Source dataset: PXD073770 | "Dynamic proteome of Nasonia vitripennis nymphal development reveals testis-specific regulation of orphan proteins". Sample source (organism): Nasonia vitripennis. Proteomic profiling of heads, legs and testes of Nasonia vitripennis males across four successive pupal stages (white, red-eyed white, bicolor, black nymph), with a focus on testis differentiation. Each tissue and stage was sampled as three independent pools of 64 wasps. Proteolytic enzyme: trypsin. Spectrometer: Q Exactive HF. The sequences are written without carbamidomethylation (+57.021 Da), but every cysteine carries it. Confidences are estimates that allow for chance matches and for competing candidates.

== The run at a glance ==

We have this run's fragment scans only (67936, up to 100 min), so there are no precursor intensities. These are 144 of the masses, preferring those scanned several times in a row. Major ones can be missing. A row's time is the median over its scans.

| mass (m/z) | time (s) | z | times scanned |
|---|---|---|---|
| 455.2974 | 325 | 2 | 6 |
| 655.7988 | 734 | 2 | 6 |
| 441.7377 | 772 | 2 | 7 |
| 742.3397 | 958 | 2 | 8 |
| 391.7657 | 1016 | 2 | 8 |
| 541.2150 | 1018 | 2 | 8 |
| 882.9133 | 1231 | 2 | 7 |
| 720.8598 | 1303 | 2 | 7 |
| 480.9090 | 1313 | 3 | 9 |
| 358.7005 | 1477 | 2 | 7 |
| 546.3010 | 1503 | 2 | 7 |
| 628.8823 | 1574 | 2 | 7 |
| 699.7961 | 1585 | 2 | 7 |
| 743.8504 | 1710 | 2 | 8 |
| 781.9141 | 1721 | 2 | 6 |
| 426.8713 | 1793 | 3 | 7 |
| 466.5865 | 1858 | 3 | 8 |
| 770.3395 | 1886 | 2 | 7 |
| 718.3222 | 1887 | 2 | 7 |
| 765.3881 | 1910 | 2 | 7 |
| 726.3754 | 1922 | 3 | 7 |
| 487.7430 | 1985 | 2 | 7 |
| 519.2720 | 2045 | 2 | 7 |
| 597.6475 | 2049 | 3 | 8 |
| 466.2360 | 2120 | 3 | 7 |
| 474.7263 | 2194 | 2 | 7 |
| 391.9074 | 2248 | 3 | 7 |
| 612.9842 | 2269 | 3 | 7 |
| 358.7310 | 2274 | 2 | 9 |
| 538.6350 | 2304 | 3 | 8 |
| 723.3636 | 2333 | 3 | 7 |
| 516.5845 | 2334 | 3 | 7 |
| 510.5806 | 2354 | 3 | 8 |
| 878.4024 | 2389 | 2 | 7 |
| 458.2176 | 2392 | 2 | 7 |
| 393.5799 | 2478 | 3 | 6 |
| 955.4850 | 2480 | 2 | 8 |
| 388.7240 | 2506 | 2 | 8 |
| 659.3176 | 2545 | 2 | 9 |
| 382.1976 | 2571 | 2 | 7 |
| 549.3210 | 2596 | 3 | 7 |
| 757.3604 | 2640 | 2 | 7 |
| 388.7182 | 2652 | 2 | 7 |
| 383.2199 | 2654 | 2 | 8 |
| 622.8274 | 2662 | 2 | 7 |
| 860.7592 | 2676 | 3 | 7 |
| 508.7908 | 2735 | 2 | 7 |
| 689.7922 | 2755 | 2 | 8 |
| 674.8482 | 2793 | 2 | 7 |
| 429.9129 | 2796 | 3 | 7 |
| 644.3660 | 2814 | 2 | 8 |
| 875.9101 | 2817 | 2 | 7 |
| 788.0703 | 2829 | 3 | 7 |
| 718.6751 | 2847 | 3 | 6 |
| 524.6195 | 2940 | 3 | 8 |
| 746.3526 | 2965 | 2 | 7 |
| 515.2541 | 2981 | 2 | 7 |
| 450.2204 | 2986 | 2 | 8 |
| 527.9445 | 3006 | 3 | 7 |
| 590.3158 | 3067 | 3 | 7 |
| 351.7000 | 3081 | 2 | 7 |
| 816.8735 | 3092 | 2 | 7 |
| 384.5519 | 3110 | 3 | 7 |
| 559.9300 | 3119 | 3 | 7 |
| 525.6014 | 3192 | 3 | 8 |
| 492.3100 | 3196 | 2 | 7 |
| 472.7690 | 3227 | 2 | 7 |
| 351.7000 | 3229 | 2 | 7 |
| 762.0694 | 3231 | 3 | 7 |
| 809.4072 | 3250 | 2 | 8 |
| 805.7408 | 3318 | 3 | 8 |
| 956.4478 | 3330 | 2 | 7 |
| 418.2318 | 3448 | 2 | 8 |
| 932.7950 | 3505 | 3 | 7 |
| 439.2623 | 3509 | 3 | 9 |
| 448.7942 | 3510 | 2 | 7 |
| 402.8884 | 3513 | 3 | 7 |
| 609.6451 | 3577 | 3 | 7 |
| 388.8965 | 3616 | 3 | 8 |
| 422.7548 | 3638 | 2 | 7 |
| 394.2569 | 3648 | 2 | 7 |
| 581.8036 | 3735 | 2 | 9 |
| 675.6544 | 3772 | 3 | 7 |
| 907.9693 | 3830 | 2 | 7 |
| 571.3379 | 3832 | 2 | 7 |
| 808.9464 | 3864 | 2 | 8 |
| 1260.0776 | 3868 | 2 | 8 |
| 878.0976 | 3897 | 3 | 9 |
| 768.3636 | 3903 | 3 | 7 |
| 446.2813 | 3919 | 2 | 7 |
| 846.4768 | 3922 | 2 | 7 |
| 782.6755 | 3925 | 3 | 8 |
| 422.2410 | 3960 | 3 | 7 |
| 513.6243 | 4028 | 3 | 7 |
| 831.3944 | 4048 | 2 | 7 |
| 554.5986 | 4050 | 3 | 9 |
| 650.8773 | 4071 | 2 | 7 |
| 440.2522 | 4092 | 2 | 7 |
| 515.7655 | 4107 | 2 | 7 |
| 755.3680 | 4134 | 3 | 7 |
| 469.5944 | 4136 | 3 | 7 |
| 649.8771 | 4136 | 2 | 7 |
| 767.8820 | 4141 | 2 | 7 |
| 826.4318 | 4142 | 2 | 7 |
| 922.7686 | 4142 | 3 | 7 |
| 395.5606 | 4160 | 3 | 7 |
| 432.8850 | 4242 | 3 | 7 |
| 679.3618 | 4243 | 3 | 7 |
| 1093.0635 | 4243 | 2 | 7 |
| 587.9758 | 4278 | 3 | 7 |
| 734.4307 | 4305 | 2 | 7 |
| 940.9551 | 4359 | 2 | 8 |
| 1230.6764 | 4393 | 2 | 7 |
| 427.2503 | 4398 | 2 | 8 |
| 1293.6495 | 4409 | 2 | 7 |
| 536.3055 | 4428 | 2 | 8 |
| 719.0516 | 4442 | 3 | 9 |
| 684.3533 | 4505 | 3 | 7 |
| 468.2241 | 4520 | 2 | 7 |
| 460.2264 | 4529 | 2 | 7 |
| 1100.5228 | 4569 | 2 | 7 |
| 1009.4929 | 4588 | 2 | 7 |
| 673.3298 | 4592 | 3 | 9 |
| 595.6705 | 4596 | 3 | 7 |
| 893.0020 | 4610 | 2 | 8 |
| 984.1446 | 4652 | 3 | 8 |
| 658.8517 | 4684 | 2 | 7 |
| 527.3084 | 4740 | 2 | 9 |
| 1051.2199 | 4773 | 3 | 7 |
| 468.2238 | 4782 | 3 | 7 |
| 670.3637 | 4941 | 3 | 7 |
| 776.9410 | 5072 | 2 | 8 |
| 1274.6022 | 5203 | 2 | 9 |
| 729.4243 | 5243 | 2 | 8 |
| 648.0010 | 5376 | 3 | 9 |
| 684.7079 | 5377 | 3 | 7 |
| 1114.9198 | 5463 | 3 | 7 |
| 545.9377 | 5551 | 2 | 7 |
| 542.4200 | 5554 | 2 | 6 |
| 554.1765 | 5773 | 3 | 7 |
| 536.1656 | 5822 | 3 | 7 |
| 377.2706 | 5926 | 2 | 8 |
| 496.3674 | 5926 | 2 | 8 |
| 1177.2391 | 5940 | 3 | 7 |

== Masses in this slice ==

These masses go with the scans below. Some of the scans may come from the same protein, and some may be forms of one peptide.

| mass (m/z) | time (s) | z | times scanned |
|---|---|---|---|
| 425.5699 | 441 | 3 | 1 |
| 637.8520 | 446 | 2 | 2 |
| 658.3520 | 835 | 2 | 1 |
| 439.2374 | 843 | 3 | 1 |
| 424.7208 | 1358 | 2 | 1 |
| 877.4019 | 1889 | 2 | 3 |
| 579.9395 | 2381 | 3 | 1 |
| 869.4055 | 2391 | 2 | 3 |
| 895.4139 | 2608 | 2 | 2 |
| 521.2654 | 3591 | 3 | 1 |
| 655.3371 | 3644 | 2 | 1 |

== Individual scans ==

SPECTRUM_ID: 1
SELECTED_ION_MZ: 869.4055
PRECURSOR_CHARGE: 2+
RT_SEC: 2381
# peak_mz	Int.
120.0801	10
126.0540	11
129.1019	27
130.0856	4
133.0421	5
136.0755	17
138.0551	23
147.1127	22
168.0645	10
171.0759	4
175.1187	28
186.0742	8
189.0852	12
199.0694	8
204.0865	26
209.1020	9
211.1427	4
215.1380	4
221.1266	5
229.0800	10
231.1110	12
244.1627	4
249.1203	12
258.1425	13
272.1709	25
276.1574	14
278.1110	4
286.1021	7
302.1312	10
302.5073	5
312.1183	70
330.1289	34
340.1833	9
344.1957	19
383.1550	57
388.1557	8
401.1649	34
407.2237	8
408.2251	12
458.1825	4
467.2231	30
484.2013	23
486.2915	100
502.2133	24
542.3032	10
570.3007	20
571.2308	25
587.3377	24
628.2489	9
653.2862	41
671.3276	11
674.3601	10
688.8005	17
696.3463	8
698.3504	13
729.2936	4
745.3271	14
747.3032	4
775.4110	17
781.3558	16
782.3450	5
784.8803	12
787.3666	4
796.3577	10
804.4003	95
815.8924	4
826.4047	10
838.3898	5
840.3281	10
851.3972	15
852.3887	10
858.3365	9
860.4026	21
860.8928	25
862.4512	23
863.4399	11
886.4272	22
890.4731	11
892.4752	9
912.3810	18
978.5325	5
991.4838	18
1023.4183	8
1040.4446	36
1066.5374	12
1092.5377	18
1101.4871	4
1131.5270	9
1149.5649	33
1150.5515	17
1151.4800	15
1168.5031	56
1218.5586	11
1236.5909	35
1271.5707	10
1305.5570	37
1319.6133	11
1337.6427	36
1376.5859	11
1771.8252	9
Peak assignments: y1+ 175.1187; y3+ 467.2231; y5+ 653.2862; y6+ 781.3558; y7+ 912.3810; y8+ 1040.4446; y9+ 1168.5031; y10+ 1305.5570; y11+ 1376.5859; y11++ 688.8005; b2+ 249.1203; b5+ 570.3007; b6+ 698.3504; b7+ 826.4047; b11+ 1271.5707; b13++ 782.3450; y8-NH3+ 1023.4183; y9-NH3+ 1151.4800; y13-NH3++ 787.3666; b2-H2O+ 231.1110; b3-H2O+ 344.1957; a2+ 221.1266; a5+ 542.3032; prec-H2O++ 860.4026; prec-NH3++ 860.8928; imm(F) 120.0801; imm(Y) 136.0755
Best match: FTLAHQQMQADYER
Conf.: high

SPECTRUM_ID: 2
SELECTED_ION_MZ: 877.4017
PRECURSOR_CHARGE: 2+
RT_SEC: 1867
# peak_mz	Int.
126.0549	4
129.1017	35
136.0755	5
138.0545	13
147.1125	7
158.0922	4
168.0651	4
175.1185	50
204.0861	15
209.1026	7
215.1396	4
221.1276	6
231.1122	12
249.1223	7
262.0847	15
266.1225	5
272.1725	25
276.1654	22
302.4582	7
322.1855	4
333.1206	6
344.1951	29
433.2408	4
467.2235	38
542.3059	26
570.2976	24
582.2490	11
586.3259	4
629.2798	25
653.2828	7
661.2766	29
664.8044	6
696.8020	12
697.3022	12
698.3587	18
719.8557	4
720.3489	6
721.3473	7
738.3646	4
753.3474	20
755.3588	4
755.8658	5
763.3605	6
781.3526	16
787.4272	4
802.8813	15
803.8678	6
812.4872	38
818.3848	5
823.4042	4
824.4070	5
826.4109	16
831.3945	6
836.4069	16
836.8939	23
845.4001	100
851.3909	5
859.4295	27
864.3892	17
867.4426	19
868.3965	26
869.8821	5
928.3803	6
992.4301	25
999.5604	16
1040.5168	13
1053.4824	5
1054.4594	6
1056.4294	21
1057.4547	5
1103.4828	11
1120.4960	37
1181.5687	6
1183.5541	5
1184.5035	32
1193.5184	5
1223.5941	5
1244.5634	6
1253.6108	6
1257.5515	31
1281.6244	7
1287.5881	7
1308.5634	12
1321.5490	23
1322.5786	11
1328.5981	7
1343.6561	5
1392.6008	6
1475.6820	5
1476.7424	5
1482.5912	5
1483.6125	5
Relative to scan 1, this peptide measures about 15.99 Da heavier. The peaks in common include scan 1's b2+, b5+, b6+, b7+, y1+, y3+, y5+ and y6+. Moved by the same mass: scan 1's b11+ to 1287.5881, y7+ to 928.3803, y8+ to 1056.4294, y9+ to 1184.5035, y10+ to 1321.5490.
Peak assignments: y1+ 175.1185; y3+ 467.2235; y4+ 582.2490; y5+ 653.2828; y6+ 781.3526; y7+ 928.3803; y8+ 1056.4294; y9+ 1184.5035; y10+ 1321.5490; y10++ 661.2766; y11+ 1392.6008; y11++ 696.8020; y12++ 753.3474; y13++ 803.8678; b2+ 249.1223; b4+ 433.2408; b5+ 570.2976; b6+ 698.3587; b7+ 826.4109; b11+ 1287.5881; y1-NH3+ 158.0922; y9-CH4SO+ 1120.4960; y10-CH4SO+ 1257.5515; y10-CH4SO++ 629.2798; y11-CH4SO+ 1328.5981; y11-CH4SO++ 664.8044; y12-CH4SO++ 721.3473; b2-H2O+ 231.1122; b3-H2O+ 344.1951; a2+ 221.1276; a5+ 542.3059; prec-CH4SO++ 845.4001; prec-H2O++ 868.3965; internal LAH 322.1855; imm(Y) 136.0755; y11++ M+1 697.3022
Best match: FTLAHQQM(+15.99)QADYER
Conf.: high

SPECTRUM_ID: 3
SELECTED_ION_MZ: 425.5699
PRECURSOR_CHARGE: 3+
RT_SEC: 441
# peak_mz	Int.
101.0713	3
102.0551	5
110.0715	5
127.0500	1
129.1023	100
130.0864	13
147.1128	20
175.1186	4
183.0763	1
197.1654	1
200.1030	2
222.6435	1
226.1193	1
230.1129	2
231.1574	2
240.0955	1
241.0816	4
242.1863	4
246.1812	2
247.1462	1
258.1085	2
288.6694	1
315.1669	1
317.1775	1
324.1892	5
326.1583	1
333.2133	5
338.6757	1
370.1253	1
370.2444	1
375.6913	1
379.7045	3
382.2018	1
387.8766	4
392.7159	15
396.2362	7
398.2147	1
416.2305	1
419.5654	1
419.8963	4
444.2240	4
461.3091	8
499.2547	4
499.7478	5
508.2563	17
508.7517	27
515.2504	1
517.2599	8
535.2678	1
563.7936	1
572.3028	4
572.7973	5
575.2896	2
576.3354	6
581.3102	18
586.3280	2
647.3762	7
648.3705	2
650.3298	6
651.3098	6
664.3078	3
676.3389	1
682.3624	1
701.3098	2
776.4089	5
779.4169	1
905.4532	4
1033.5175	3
Peak assignments: y1+ 147.1128; y2+ 246.1812; y3+ 333.2133; y4+ 461.3091; y4++ 231.1574; y5+ 576.3354; y5++ 288.6694; y6+ 647.3762; y6++ 324.1892; y7+ 776.4089; y8+ 905.4532; y9+ 1033.5175; y9++ 517.2599; y10++ 581.3102; y10+++ 387.8766; b2+ 242.1863; b3+ 370.2444; y1-H2O+ 129.1023; y1-NH3+ 130.0864; y4-NH3++ 222.6435; y7-H2O++ 379.7045; y8-H2O++ 444.2240; y9-H2O++ 508.2563; y9-NH3++ 508.7517; y10-H2O++ 572.3028; y10-NH3++ 572.7973; prec-H2O+++ 419.5654; prec-NH3+++ 419.8963; internal QE-CO 230.1129; internal QE-H2O 240.0955; internal QE 258.1085; internal ADK 315.1669; imm(Q) 101.0713; imm(E) 102.0551
Best match: LKQEEADKSVK
Conf.: high
Probably co-isolated: ARPAPTGQVNHK [z=3] - b4+ 396.2362; y3+ 398.2147; y6+ 682.3624; b8+ 779.4169

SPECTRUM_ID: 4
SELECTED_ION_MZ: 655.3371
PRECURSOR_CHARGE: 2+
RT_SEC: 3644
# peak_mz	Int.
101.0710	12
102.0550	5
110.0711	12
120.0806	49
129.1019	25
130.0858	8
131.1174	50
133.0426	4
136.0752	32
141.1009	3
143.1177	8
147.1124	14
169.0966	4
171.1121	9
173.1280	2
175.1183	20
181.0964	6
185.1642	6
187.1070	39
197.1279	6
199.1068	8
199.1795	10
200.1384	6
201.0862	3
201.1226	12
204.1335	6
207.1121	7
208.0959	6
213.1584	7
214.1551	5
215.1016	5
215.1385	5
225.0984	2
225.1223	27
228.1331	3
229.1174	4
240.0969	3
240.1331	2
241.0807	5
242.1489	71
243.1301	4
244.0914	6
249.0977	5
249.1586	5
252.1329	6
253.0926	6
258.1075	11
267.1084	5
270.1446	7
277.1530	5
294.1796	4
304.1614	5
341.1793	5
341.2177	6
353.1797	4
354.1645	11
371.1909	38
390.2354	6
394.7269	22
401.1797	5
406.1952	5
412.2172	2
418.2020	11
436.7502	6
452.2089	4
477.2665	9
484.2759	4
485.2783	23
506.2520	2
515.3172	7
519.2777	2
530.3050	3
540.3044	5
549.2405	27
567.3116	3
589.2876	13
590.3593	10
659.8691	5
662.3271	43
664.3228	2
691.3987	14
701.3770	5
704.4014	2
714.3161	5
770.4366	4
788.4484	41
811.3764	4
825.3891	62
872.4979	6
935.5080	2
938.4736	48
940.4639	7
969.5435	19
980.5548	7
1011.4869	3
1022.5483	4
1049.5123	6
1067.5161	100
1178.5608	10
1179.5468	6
Peak assignments: y1+ 175.1183; y2+ 304.1614; y3+ 418.2020; y4+ 549.2405; y5+ 662.3271; y6+ 825.3891; y7+ 938.4736; y8+ 1067.5161; b2+ 242.1489; b3+ 371.1909; b4+ 484.2759; y3-NH3+ 401.1797; y8-H2O+ 1049.5123; y9-H2O++ 589.2876; b2-NH3+ 225.1223; b3-H2O+ 353.1797; b3-NH3+ 354.1645; a2+ 214.1551; internal QE-H2O 240.0969; internal NE 244.0914; internal LY-CO 249.1586; internal QE 258.1075; internal LY 277.1530; internal LYL 390.2354; internal ELY 406.1952; internal ELYL 519.2777; imm(Q) 101.0710; imm(E) 102.0550; imm(Y) 136.0752
Best match: LQELYLMNER as its M+1 isotope
Conf.: high

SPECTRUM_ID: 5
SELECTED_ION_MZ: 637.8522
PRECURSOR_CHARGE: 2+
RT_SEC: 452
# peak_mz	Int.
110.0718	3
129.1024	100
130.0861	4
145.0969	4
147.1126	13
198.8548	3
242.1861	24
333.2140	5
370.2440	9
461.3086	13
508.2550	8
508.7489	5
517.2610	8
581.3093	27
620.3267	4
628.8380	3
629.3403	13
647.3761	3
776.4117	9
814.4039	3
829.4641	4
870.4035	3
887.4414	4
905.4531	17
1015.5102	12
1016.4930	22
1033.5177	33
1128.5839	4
The same neutral mass as scan 3, at another charge and at about the same time. The peaks in common include that scan's y3+, y4+, y6+, y7+, y8+, y9+, y9++ and y10++.
Peak assignments: y1+ 147.1126; y3+ 333.2140; y4+ 461.3086; y6+ 647.3761; y7+ 776.4117; y8+ 905.4531; y9+ 1033.5177; y9++ 517.2610; y10++ 581.3093; b2+ 242.1861; b3+ 370.2440; b7+ 814.4039; b10+ 1128.5839; y1-H2O+ 129.1024; y1-NH3+ 130.0861; y8-H2O+ 887.4414; y9-H2O+ 1015.5102; y9-NH3+ 1016.4930; y9-H2O++ 508.2550; y9-NH3++ 508.7489; prec-H2O++ 628.8380; prec-NH3++ 629.3403
Best match: LKQEEADKSVK
Conf.: high

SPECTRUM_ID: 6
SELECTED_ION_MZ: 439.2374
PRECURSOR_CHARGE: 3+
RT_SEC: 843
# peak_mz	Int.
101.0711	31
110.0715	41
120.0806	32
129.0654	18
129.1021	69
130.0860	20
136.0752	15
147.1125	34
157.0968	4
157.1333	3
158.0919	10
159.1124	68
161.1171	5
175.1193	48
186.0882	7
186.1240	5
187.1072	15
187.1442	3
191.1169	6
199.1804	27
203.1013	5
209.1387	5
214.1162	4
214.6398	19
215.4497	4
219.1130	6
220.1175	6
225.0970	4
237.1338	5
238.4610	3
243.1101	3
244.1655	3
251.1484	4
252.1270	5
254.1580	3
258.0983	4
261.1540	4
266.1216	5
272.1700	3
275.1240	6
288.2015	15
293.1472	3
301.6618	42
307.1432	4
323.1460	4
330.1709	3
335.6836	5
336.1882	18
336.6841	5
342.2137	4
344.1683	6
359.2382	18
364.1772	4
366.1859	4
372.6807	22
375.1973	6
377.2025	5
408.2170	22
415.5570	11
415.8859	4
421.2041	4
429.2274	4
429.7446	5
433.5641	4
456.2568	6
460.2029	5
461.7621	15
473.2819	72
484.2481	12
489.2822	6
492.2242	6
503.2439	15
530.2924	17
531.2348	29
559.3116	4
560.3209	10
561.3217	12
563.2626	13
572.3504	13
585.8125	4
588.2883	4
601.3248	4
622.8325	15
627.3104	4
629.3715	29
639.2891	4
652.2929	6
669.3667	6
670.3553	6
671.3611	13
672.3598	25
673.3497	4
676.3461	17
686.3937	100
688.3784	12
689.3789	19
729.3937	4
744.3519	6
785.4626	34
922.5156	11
Peak assignments: y1+ 175.1193; y2+ 288.2015; y3+ 359.2382; y4+ 473.2819; y5+ 572.3504; y6+ 629.3715; y7+ 686.3937; y8+ 785.4626; y9+ 922.5156; y9++ 461.7621; y10++ 530.2924; y12++ 622.8325; y12+++ 415.5570; b2+ 129.0654; b5+ 531.2348; b5++ 266.1216; b7++ 344.1683; b8+ 744.3519; b8++ 372.6807; y1-NH3+ 158.0919; y3-NH3+ 342.2137; y4-NH3+ 456.2568; y7-NH3+ 669.3667; y11-NH3++ 585.8125; b6-NH3++ 307.1432; a2+ 101.0711; a5+ 503.2439; prec-NH3+++ 433.5641; internal VG-CO 129.1021; internal VG 157.0968; internal GQ 186.0882; internal VN-CO 186.1240; internal HV-CO 209.1387; internal VN 214.1162; internal HV 237.1338; internal HH 275.1240; internal GQH 323.1460; internal GQHH 460.2029; imm(H) 110.0715
Best match: AGQHHVGGVNAIR
Conf.: high

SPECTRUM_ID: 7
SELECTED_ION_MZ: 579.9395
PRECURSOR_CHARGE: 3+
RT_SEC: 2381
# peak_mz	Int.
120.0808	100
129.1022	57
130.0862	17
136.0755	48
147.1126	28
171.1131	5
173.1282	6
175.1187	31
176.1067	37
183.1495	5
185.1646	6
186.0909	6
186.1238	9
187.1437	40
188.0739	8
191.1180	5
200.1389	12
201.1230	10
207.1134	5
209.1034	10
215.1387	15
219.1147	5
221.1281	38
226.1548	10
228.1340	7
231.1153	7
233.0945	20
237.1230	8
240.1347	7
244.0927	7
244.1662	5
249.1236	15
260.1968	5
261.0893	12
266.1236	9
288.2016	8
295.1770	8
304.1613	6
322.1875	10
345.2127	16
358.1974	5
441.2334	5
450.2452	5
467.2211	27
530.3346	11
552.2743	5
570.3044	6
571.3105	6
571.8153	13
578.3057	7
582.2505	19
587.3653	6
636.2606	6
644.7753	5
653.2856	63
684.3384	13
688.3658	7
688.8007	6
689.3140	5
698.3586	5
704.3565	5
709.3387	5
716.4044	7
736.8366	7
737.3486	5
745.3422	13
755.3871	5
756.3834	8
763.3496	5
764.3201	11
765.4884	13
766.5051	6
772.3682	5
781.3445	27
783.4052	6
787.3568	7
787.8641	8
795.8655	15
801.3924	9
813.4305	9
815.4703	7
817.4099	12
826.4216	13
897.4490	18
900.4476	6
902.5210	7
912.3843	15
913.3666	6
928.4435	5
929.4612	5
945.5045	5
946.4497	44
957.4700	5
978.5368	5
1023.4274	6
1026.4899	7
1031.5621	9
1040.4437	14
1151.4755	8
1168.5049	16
The same neutral mass as scan 1, in a different charge state and at about the same time. Recurring here: scan 1's y1+, y3+, y5+, y6+, y7+, y8+, y9+ and y11++.
Peak assignments: y1+ 175.1187; y2+ 304.1613; y3+ 467.2211; y4+ 582.2505; y5+ 653.2856; y6+ 781.3445; y7+ 912.3843; y8+ 1040.4437; y9+ 1168.5049; y11++ 688.8007; y12++ 745.3422; y13++ 795.8655; b2+ 249.1236; b5+ 570.3044; b6+ 698.3586; b7+ 826.4216; b8+ 957.4700; y5-NH3+ 636.2606; y6-NH3+ 764.3201; y8-NH3+ 1023.4274; y9-NH3+ 1151.4755; y10-NH3++ 644.7753; y12-NH3++ 736.8366; y13-NH3++ 787.3568; b2-H2O+ 231.1153; a2+ 221.1281; a8+ 929.4612; internal TL-CO 187.1437; internal AH 209.1034; internal TL 215.1387; internal HQ 266.1236; internal LAH 322.1875; internal LAHQ 450.2452; imm(F) 120.0808; imm(Y) 136.0755; y13-NH3++ M+1 787.8641
Best match: FTLAHQQMQADYER
Conf.: high

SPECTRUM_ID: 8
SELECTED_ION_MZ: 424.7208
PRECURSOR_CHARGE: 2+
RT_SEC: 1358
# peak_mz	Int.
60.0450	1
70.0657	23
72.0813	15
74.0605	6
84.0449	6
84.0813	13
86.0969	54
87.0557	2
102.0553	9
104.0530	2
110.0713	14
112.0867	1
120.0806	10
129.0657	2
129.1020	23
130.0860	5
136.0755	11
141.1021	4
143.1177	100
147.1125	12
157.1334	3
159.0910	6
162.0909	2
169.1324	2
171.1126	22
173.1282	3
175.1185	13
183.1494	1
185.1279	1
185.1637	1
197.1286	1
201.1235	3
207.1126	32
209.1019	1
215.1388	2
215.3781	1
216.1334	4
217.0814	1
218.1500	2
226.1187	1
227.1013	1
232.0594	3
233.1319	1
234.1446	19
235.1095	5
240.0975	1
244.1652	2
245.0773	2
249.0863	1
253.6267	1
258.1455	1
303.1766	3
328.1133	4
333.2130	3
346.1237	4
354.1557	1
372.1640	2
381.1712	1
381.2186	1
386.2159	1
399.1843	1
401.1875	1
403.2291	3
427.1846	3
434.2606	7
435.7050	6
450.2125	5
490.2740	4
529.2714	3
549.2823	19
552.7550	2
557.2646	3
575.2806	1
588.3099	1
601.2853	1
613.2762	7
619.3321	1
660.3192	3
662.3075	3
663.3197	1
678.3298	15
Peak assignments: y1+ 147.1125; y2+ 234.1446; y3+ 333.2130; y4+ 434.2606; y5+ 549.2823; y6+ 678.3298; b2+ 171.1126; y1-H2O+ 129.1020; y1-NH3+ 130.0860; y2-H2O+ 216.1334; y6-H2O+ 660.3192; a2+ 143.1177; internal TV-CO 173.1282; internal TV 201.1235; internal DT 217.0814; internal ED 245.0773; internal EDT-H2O 328.1133; internal EDT 346.1237; imm(S) 60.0450; imm(V) 72.0813; imm(T) 74.0605; imm(E-H2O) 84.0449; imm(K-NH3) 84.0813; imm(L/I) 86.0969; imm(E) 102.0553
Best match: GLEDTVSK
Conf.: high

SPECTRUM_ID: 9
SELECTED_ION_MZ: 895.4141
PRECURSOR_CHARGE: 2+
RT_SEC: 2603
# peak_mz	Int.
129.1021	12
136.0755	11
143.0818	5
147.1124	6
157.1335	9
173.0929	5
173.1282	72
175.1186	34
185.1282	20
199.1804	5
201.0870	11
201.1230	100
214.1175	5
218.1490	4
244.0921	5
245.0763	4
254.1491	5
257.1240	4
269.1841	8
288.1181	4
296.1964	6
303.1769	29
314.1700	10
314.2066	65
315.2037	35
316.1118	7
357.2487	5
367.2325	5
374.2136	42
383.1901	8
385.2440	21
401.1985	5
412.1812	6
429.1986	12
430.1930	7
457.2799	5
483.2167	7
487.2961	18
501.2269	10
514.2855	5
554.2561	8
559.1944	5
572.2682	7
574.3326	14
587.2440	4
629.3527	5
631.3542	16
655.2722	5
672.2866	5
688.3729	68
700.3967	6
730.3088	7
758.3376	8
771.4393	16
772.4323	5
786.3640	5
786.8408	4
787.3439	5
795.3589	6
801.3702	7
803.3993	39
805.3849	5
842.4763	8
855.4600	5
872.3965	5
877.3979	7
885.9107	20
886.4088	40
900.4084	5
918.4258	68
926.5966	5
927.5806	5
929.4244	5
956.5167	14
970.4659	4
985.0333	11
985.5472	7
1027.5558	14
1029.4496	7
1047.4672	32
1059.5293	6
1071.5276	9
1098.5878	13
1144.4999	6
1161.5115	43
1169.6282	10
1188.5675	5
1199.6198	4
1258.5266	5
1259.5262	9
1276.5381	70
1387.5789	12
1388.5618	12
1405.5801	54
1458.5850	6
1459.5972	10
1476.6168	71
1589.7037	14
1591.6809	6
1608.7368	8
Peak assignments: y1+ 175.1186; y2+ 303.1769; y3+ 374.2136; y4+ 487.2961; y5+ 574.3326; y6+ 631.3542; y7+ 688.3729; y8+ 803.3993; y9+ 918.4258; y10+ 1047.4672; y11+ 1161.5115; y12+ 1276.5381; y13+ 1405.5801; y14+ 1476.6168; y15+ 1589.7037; y15++ 795.3589; b2+ 201.1230; b3+ 314.2066; b4+ 385.2440; b5+ 514.2855; b8+ 872.3965; y9-H2O+ 900.4084; y10-H2O+ 1029.4496; y12-H2O+ 1258.5266; y13-H2O+ 1387.5789; y13-NH3+ 1388.5618; y14-NH3+ 1459.5972; y15-NH3++ 786.8408; b3-H2O+ 296.1964; b4-H2O+ 367.2325; a2+ 173.1282; a4+ 357.2487; prec-H2O++ 886.4088; internal IA-CO 157.1335; internal AE-CO 173.0929; internal IA 185.1282; internal AE 201.0870; internal NE 244.0921; internal ED 245.0763; internal IAE 314.1700; internal AED 316.1118; internal IAED 429.1986; y15-NH3++ M+1 787.3439
Best match: SIIAEDNEDDGGSLAQR
Conf.: high
Probably co-isolated: AAATDAAQTGAAGDASNAAAANAAATAAAPAK [z=3] - b2+ 143.0818; y1+ 147.1124; b3+ 214.1175; y2+ 218.1490; y3+ 315.2037; b5+ 430.1930; b6+ 501.2269; b7+ 572.2682; y8+ 700.3967; y9+ 771.4393; b9+ 801.3702; y10+ 842.4763; b11+ 929.4244; y11+ 956.5167; y12+ 1027.5558; y13+ 1098.5878; y14+ 1169.6282

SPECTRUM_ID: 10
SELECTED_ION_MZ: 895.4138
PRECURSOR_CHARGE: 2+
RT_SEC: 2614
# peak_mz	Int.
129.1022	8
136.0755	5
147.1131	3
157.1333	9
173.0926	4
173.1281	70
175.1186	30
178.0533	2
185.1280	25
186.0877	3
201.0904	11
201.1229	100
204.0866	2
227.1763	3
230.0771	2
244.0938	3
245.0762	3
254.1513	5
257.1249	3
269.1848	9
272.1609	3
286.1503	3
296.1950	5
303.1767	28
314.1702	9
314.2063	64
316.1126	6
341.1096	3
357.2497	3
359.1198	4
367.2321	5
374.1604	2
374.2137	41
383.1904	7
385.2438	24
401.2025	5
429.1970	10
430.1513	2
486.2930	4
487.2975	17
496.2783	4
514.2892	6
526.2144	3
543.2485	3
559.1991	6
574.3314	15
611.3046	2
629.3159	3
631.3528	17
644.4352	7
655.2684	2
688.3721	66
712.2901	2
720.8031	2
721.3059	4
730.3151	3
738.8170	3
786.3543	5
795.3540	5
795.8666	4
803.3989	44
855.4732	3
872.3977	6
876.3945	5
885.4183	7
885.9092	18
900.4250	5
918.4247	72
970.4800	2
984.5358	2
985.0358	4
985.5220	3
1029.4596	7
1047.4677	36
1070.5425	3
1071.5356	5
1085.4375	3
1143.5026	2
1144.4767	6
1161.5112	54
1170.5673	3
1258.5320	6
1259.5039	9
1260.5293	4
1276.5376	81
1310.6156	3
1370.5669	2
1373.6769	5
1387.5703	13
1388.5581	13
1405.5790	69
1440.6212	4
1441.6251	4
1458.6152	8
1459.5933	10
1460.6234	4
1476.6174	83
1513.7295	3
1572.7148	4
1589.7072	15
Same precursor as scan 9 and at about the same time. Recurring here: scan 9's y9+, y10+, y11+, y12+, y13+, y14+, y15+ and y15++.
Peak assignments: y1+ 175.1186; y2+ 303.1767; y3+ 374.2137; y4+ 487.2975; y5+ 574.3314; y6+ 631.3528; y7+ 688.3721; y8+ 803.3989; y9+ 918.4247; y10+ 1047.4677; y11+ 1161.5112; y12+ 1276.5376; y13+ 1405.5790; y14+ 1476.6174; y14++ 738.8170; y15+ 1589.7072; y15++ 795.3540; b2+ 201.1229; b3+ 314.2063; b4+ 385.2438; b5+ 514.2892; b6+ 629.3159; b8+ 872.3977; y2-NH3+ 286.1503; y10-H2O+ 1029.4596; y11-H2O+ 1143.5026; y11-NH3+ 1144.4767; y12-H2O+ 1258.5320; y12-NH3+ 1259.5039; y13-H2O+ 1387.5703; y13-NH3+ 1388.5581; y14-H2O+ 1458.6152; y14-NH3+ 1459.5933; y15-H2O++ 786.3543; b3-H2O+ 296.1950; b4-H2O+ 367.2321; b5-H2O+ 496.2783; b6-H2O+ 611.3046; a2+ 173.1281; a4+ 357.2497; a5+ 486.2930; internal IA-CO 157.1333; internal IA 185.1280; internal II 227.1763; internal DN 230.0771; internal NE 244.0938; internal ED 245.0762; internal SLA-H2O 254.1513; internal SLA 272.1609; internal IAE 314.1702; internal AED 316.1126; internal EDN-H2O 341.1096; internal EDN 359.1198; internal IAED 429.1970
Best match: SIIAEDNEDDGGSLAQR
Conf.: high

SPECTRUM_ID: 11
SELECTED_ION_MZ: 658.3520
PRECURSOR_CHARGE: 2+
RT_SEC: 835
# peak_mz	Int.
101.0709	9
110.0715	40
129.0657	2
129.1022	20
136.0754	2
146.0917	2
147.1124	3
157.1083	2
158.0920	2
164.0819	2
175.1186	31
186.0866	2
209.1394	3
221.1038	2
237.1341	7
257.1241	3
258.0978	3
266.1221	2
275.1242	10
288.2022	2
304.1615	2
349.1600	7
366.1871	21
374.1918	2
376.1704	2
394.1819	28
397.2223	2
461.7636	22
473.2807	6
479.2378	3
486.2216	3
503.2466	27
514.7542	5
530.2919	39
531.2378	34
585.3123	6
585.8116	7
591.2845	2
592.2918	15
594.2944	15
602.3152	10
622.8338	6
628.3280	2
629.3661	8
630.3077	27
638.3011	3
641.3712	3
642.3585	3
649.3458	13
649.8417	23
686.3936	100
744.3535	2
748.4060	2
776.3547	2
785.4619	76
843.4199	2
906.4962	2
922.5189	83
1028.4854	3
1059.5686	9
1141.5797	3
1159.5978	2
The same neutral mass as scan 6, at another charge and at about the same time. Recurring here: scan 6's y4+, y6+, y7+, y8+, y9+, y9++, y10++ and y12++.
Peak assignments: y1+ 175.1186; y2+ 288.2022; y4+ 473.2807; y6+ 629.3661; y7+ 686.3936; y8+ 785.4619; y9+ 922.5189; y9++ 461.7636; y10+ 1059.5686; y10++ 530.2919; y12++ 622.8338; b2+ 129.0657; b3+ 257.1241; b4+ 394.1819; b5+ 531.2378; b6+ 630.3077; b8+ 744.3535; b9+ 843.4199; b10++ 479.2378; b11++ 514.7542; b12+ 1141.5797; y1-H2O+ 157.1083; y1-NH3+ 158.0920; y11-NH3++ 585.8116; b4-H2O+ 376.1704; a2+ 101.0709; a4+ 366.1871; a5+ 503.2466; a6+ 602.3152; prec-H2O++ 649.3458; prec-NH3++ 649.8417; internal GQ 186.0866; internal HV-CO 209.1394; internal HV 237.1341; internal QH 266.1221; internal HH 275.1242; internal HHV 374.1918; imm(H) 110.0715
Best match: AGQHHVGGVNAIR
Conf.: high

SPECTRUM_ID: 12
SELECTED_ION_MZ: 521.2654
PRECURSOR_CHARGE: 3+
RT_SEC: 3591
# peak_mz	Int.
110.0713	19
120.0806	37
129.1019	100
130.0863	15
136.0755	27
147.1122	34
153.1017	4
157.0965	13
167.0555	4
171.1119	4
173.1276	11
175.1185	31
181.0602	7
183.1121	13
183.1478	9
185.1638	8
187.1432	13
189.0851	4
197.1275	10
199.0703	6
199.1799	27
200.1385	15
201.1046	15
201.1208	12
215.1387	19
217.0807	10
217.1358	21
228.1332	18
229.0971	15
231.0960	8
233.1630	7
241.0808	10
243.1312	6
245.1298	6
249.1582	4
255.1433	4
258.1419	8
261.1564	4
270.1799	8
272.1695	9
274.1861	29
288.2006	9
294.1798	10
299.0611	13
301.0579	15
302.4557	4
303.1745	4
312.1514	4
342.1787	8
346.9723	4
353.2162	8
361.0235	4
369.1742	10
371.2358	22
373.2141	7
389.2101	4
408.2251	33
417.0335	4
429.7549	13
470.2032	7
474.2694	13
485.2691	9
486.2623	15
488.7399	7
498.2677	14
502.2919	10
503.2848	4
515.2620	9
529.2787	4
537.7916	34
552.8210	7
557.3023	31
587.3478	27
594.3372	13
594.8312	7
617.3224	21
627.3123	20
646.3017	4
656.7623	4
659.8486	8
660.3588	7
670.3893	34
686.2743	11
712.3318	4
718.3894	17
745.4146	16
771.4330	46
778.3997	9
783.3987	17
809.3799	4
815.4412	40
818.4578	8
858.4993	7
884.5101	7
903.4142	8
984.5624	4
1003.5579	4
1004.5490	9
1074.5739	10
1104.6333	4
Peak assignments: y1+ 147.1122; y3+ 389.2101; y4+ 502.2919; y5+ 617.3224; y6+ 745.4146; y6++ 373.2141; y7+ 858.4993; y7++ 429.7549; y9+ 1074.5739; y9++ 537.7916; y10++ 594.3372; y11++ 659.8486; y1-H2O+ 129.1019; y1-NH3+ 130.0863; y2-NH3+ 258.1419; y4-NH3+ 485.2691; y9-NH3++ 529.2787; b4-H2O+ 470.2032; b6-H2O+ 686.2743; prec-H2O+++ 515.2620
Best match: QDMISELKDLNQK
Conf.: high

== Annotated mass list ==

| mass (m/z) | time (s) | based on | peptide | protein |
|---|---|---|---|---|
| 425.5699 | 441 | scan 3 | LKQEEADKSVK | Kinesin-like protein (A0A7M7QYI9) |
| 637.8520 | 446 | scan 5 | LKQEEADKSVK | Kinesin-like protein (A0A7M7QYI9) |
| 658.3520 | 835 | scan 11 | AGQHHVGGVNAIR | Kinesin-like protein (A0A7M7QYI9) |
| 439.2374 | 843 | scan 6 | AGQHHVGGVNAIR | Kinesin-like protein (A0A7M7QYI9) |
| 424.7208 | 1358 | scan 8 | GLEDTVSK | Kinesin-like protein (A0A7M7QYI9) |
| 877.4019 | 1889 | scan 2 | FTLAHQQM(+15.99)QADYER | Kinesin-like protein (A0A7M7QYI9) |
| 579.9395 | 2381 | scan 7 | FTLAHQQMQADYER | Kinesin-like protein (A0A7M7QYI9) |
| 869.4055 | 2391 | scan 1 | FTLAHQQMQADYER | Kinesin-like protein (A0A7M7QYI9) |
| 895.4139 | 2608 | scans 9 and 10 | SIIAEDNEDDGGSLAQR | Kinesin-like protein (A0A7M7QYI9) |
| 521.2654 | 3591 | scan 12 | QDMISELKDLNQK | Kinesin-like protein (A0A7M7QYI9) |
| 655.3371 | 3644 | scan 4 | LQELYLMNER as its M+1 isotope | Kinesin-like protein (A0A7M7QYI9) |

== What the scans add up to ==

- Scans 1, 2, 3, 4, 5, 6, 7, 8, 9, 10, 11 and 12: 7 peptides of Kinesin-like protein (A0A7M7QYI9). These scans cover residues 747-794, 804-811, 834-850 and 947-959 of its 990 residues.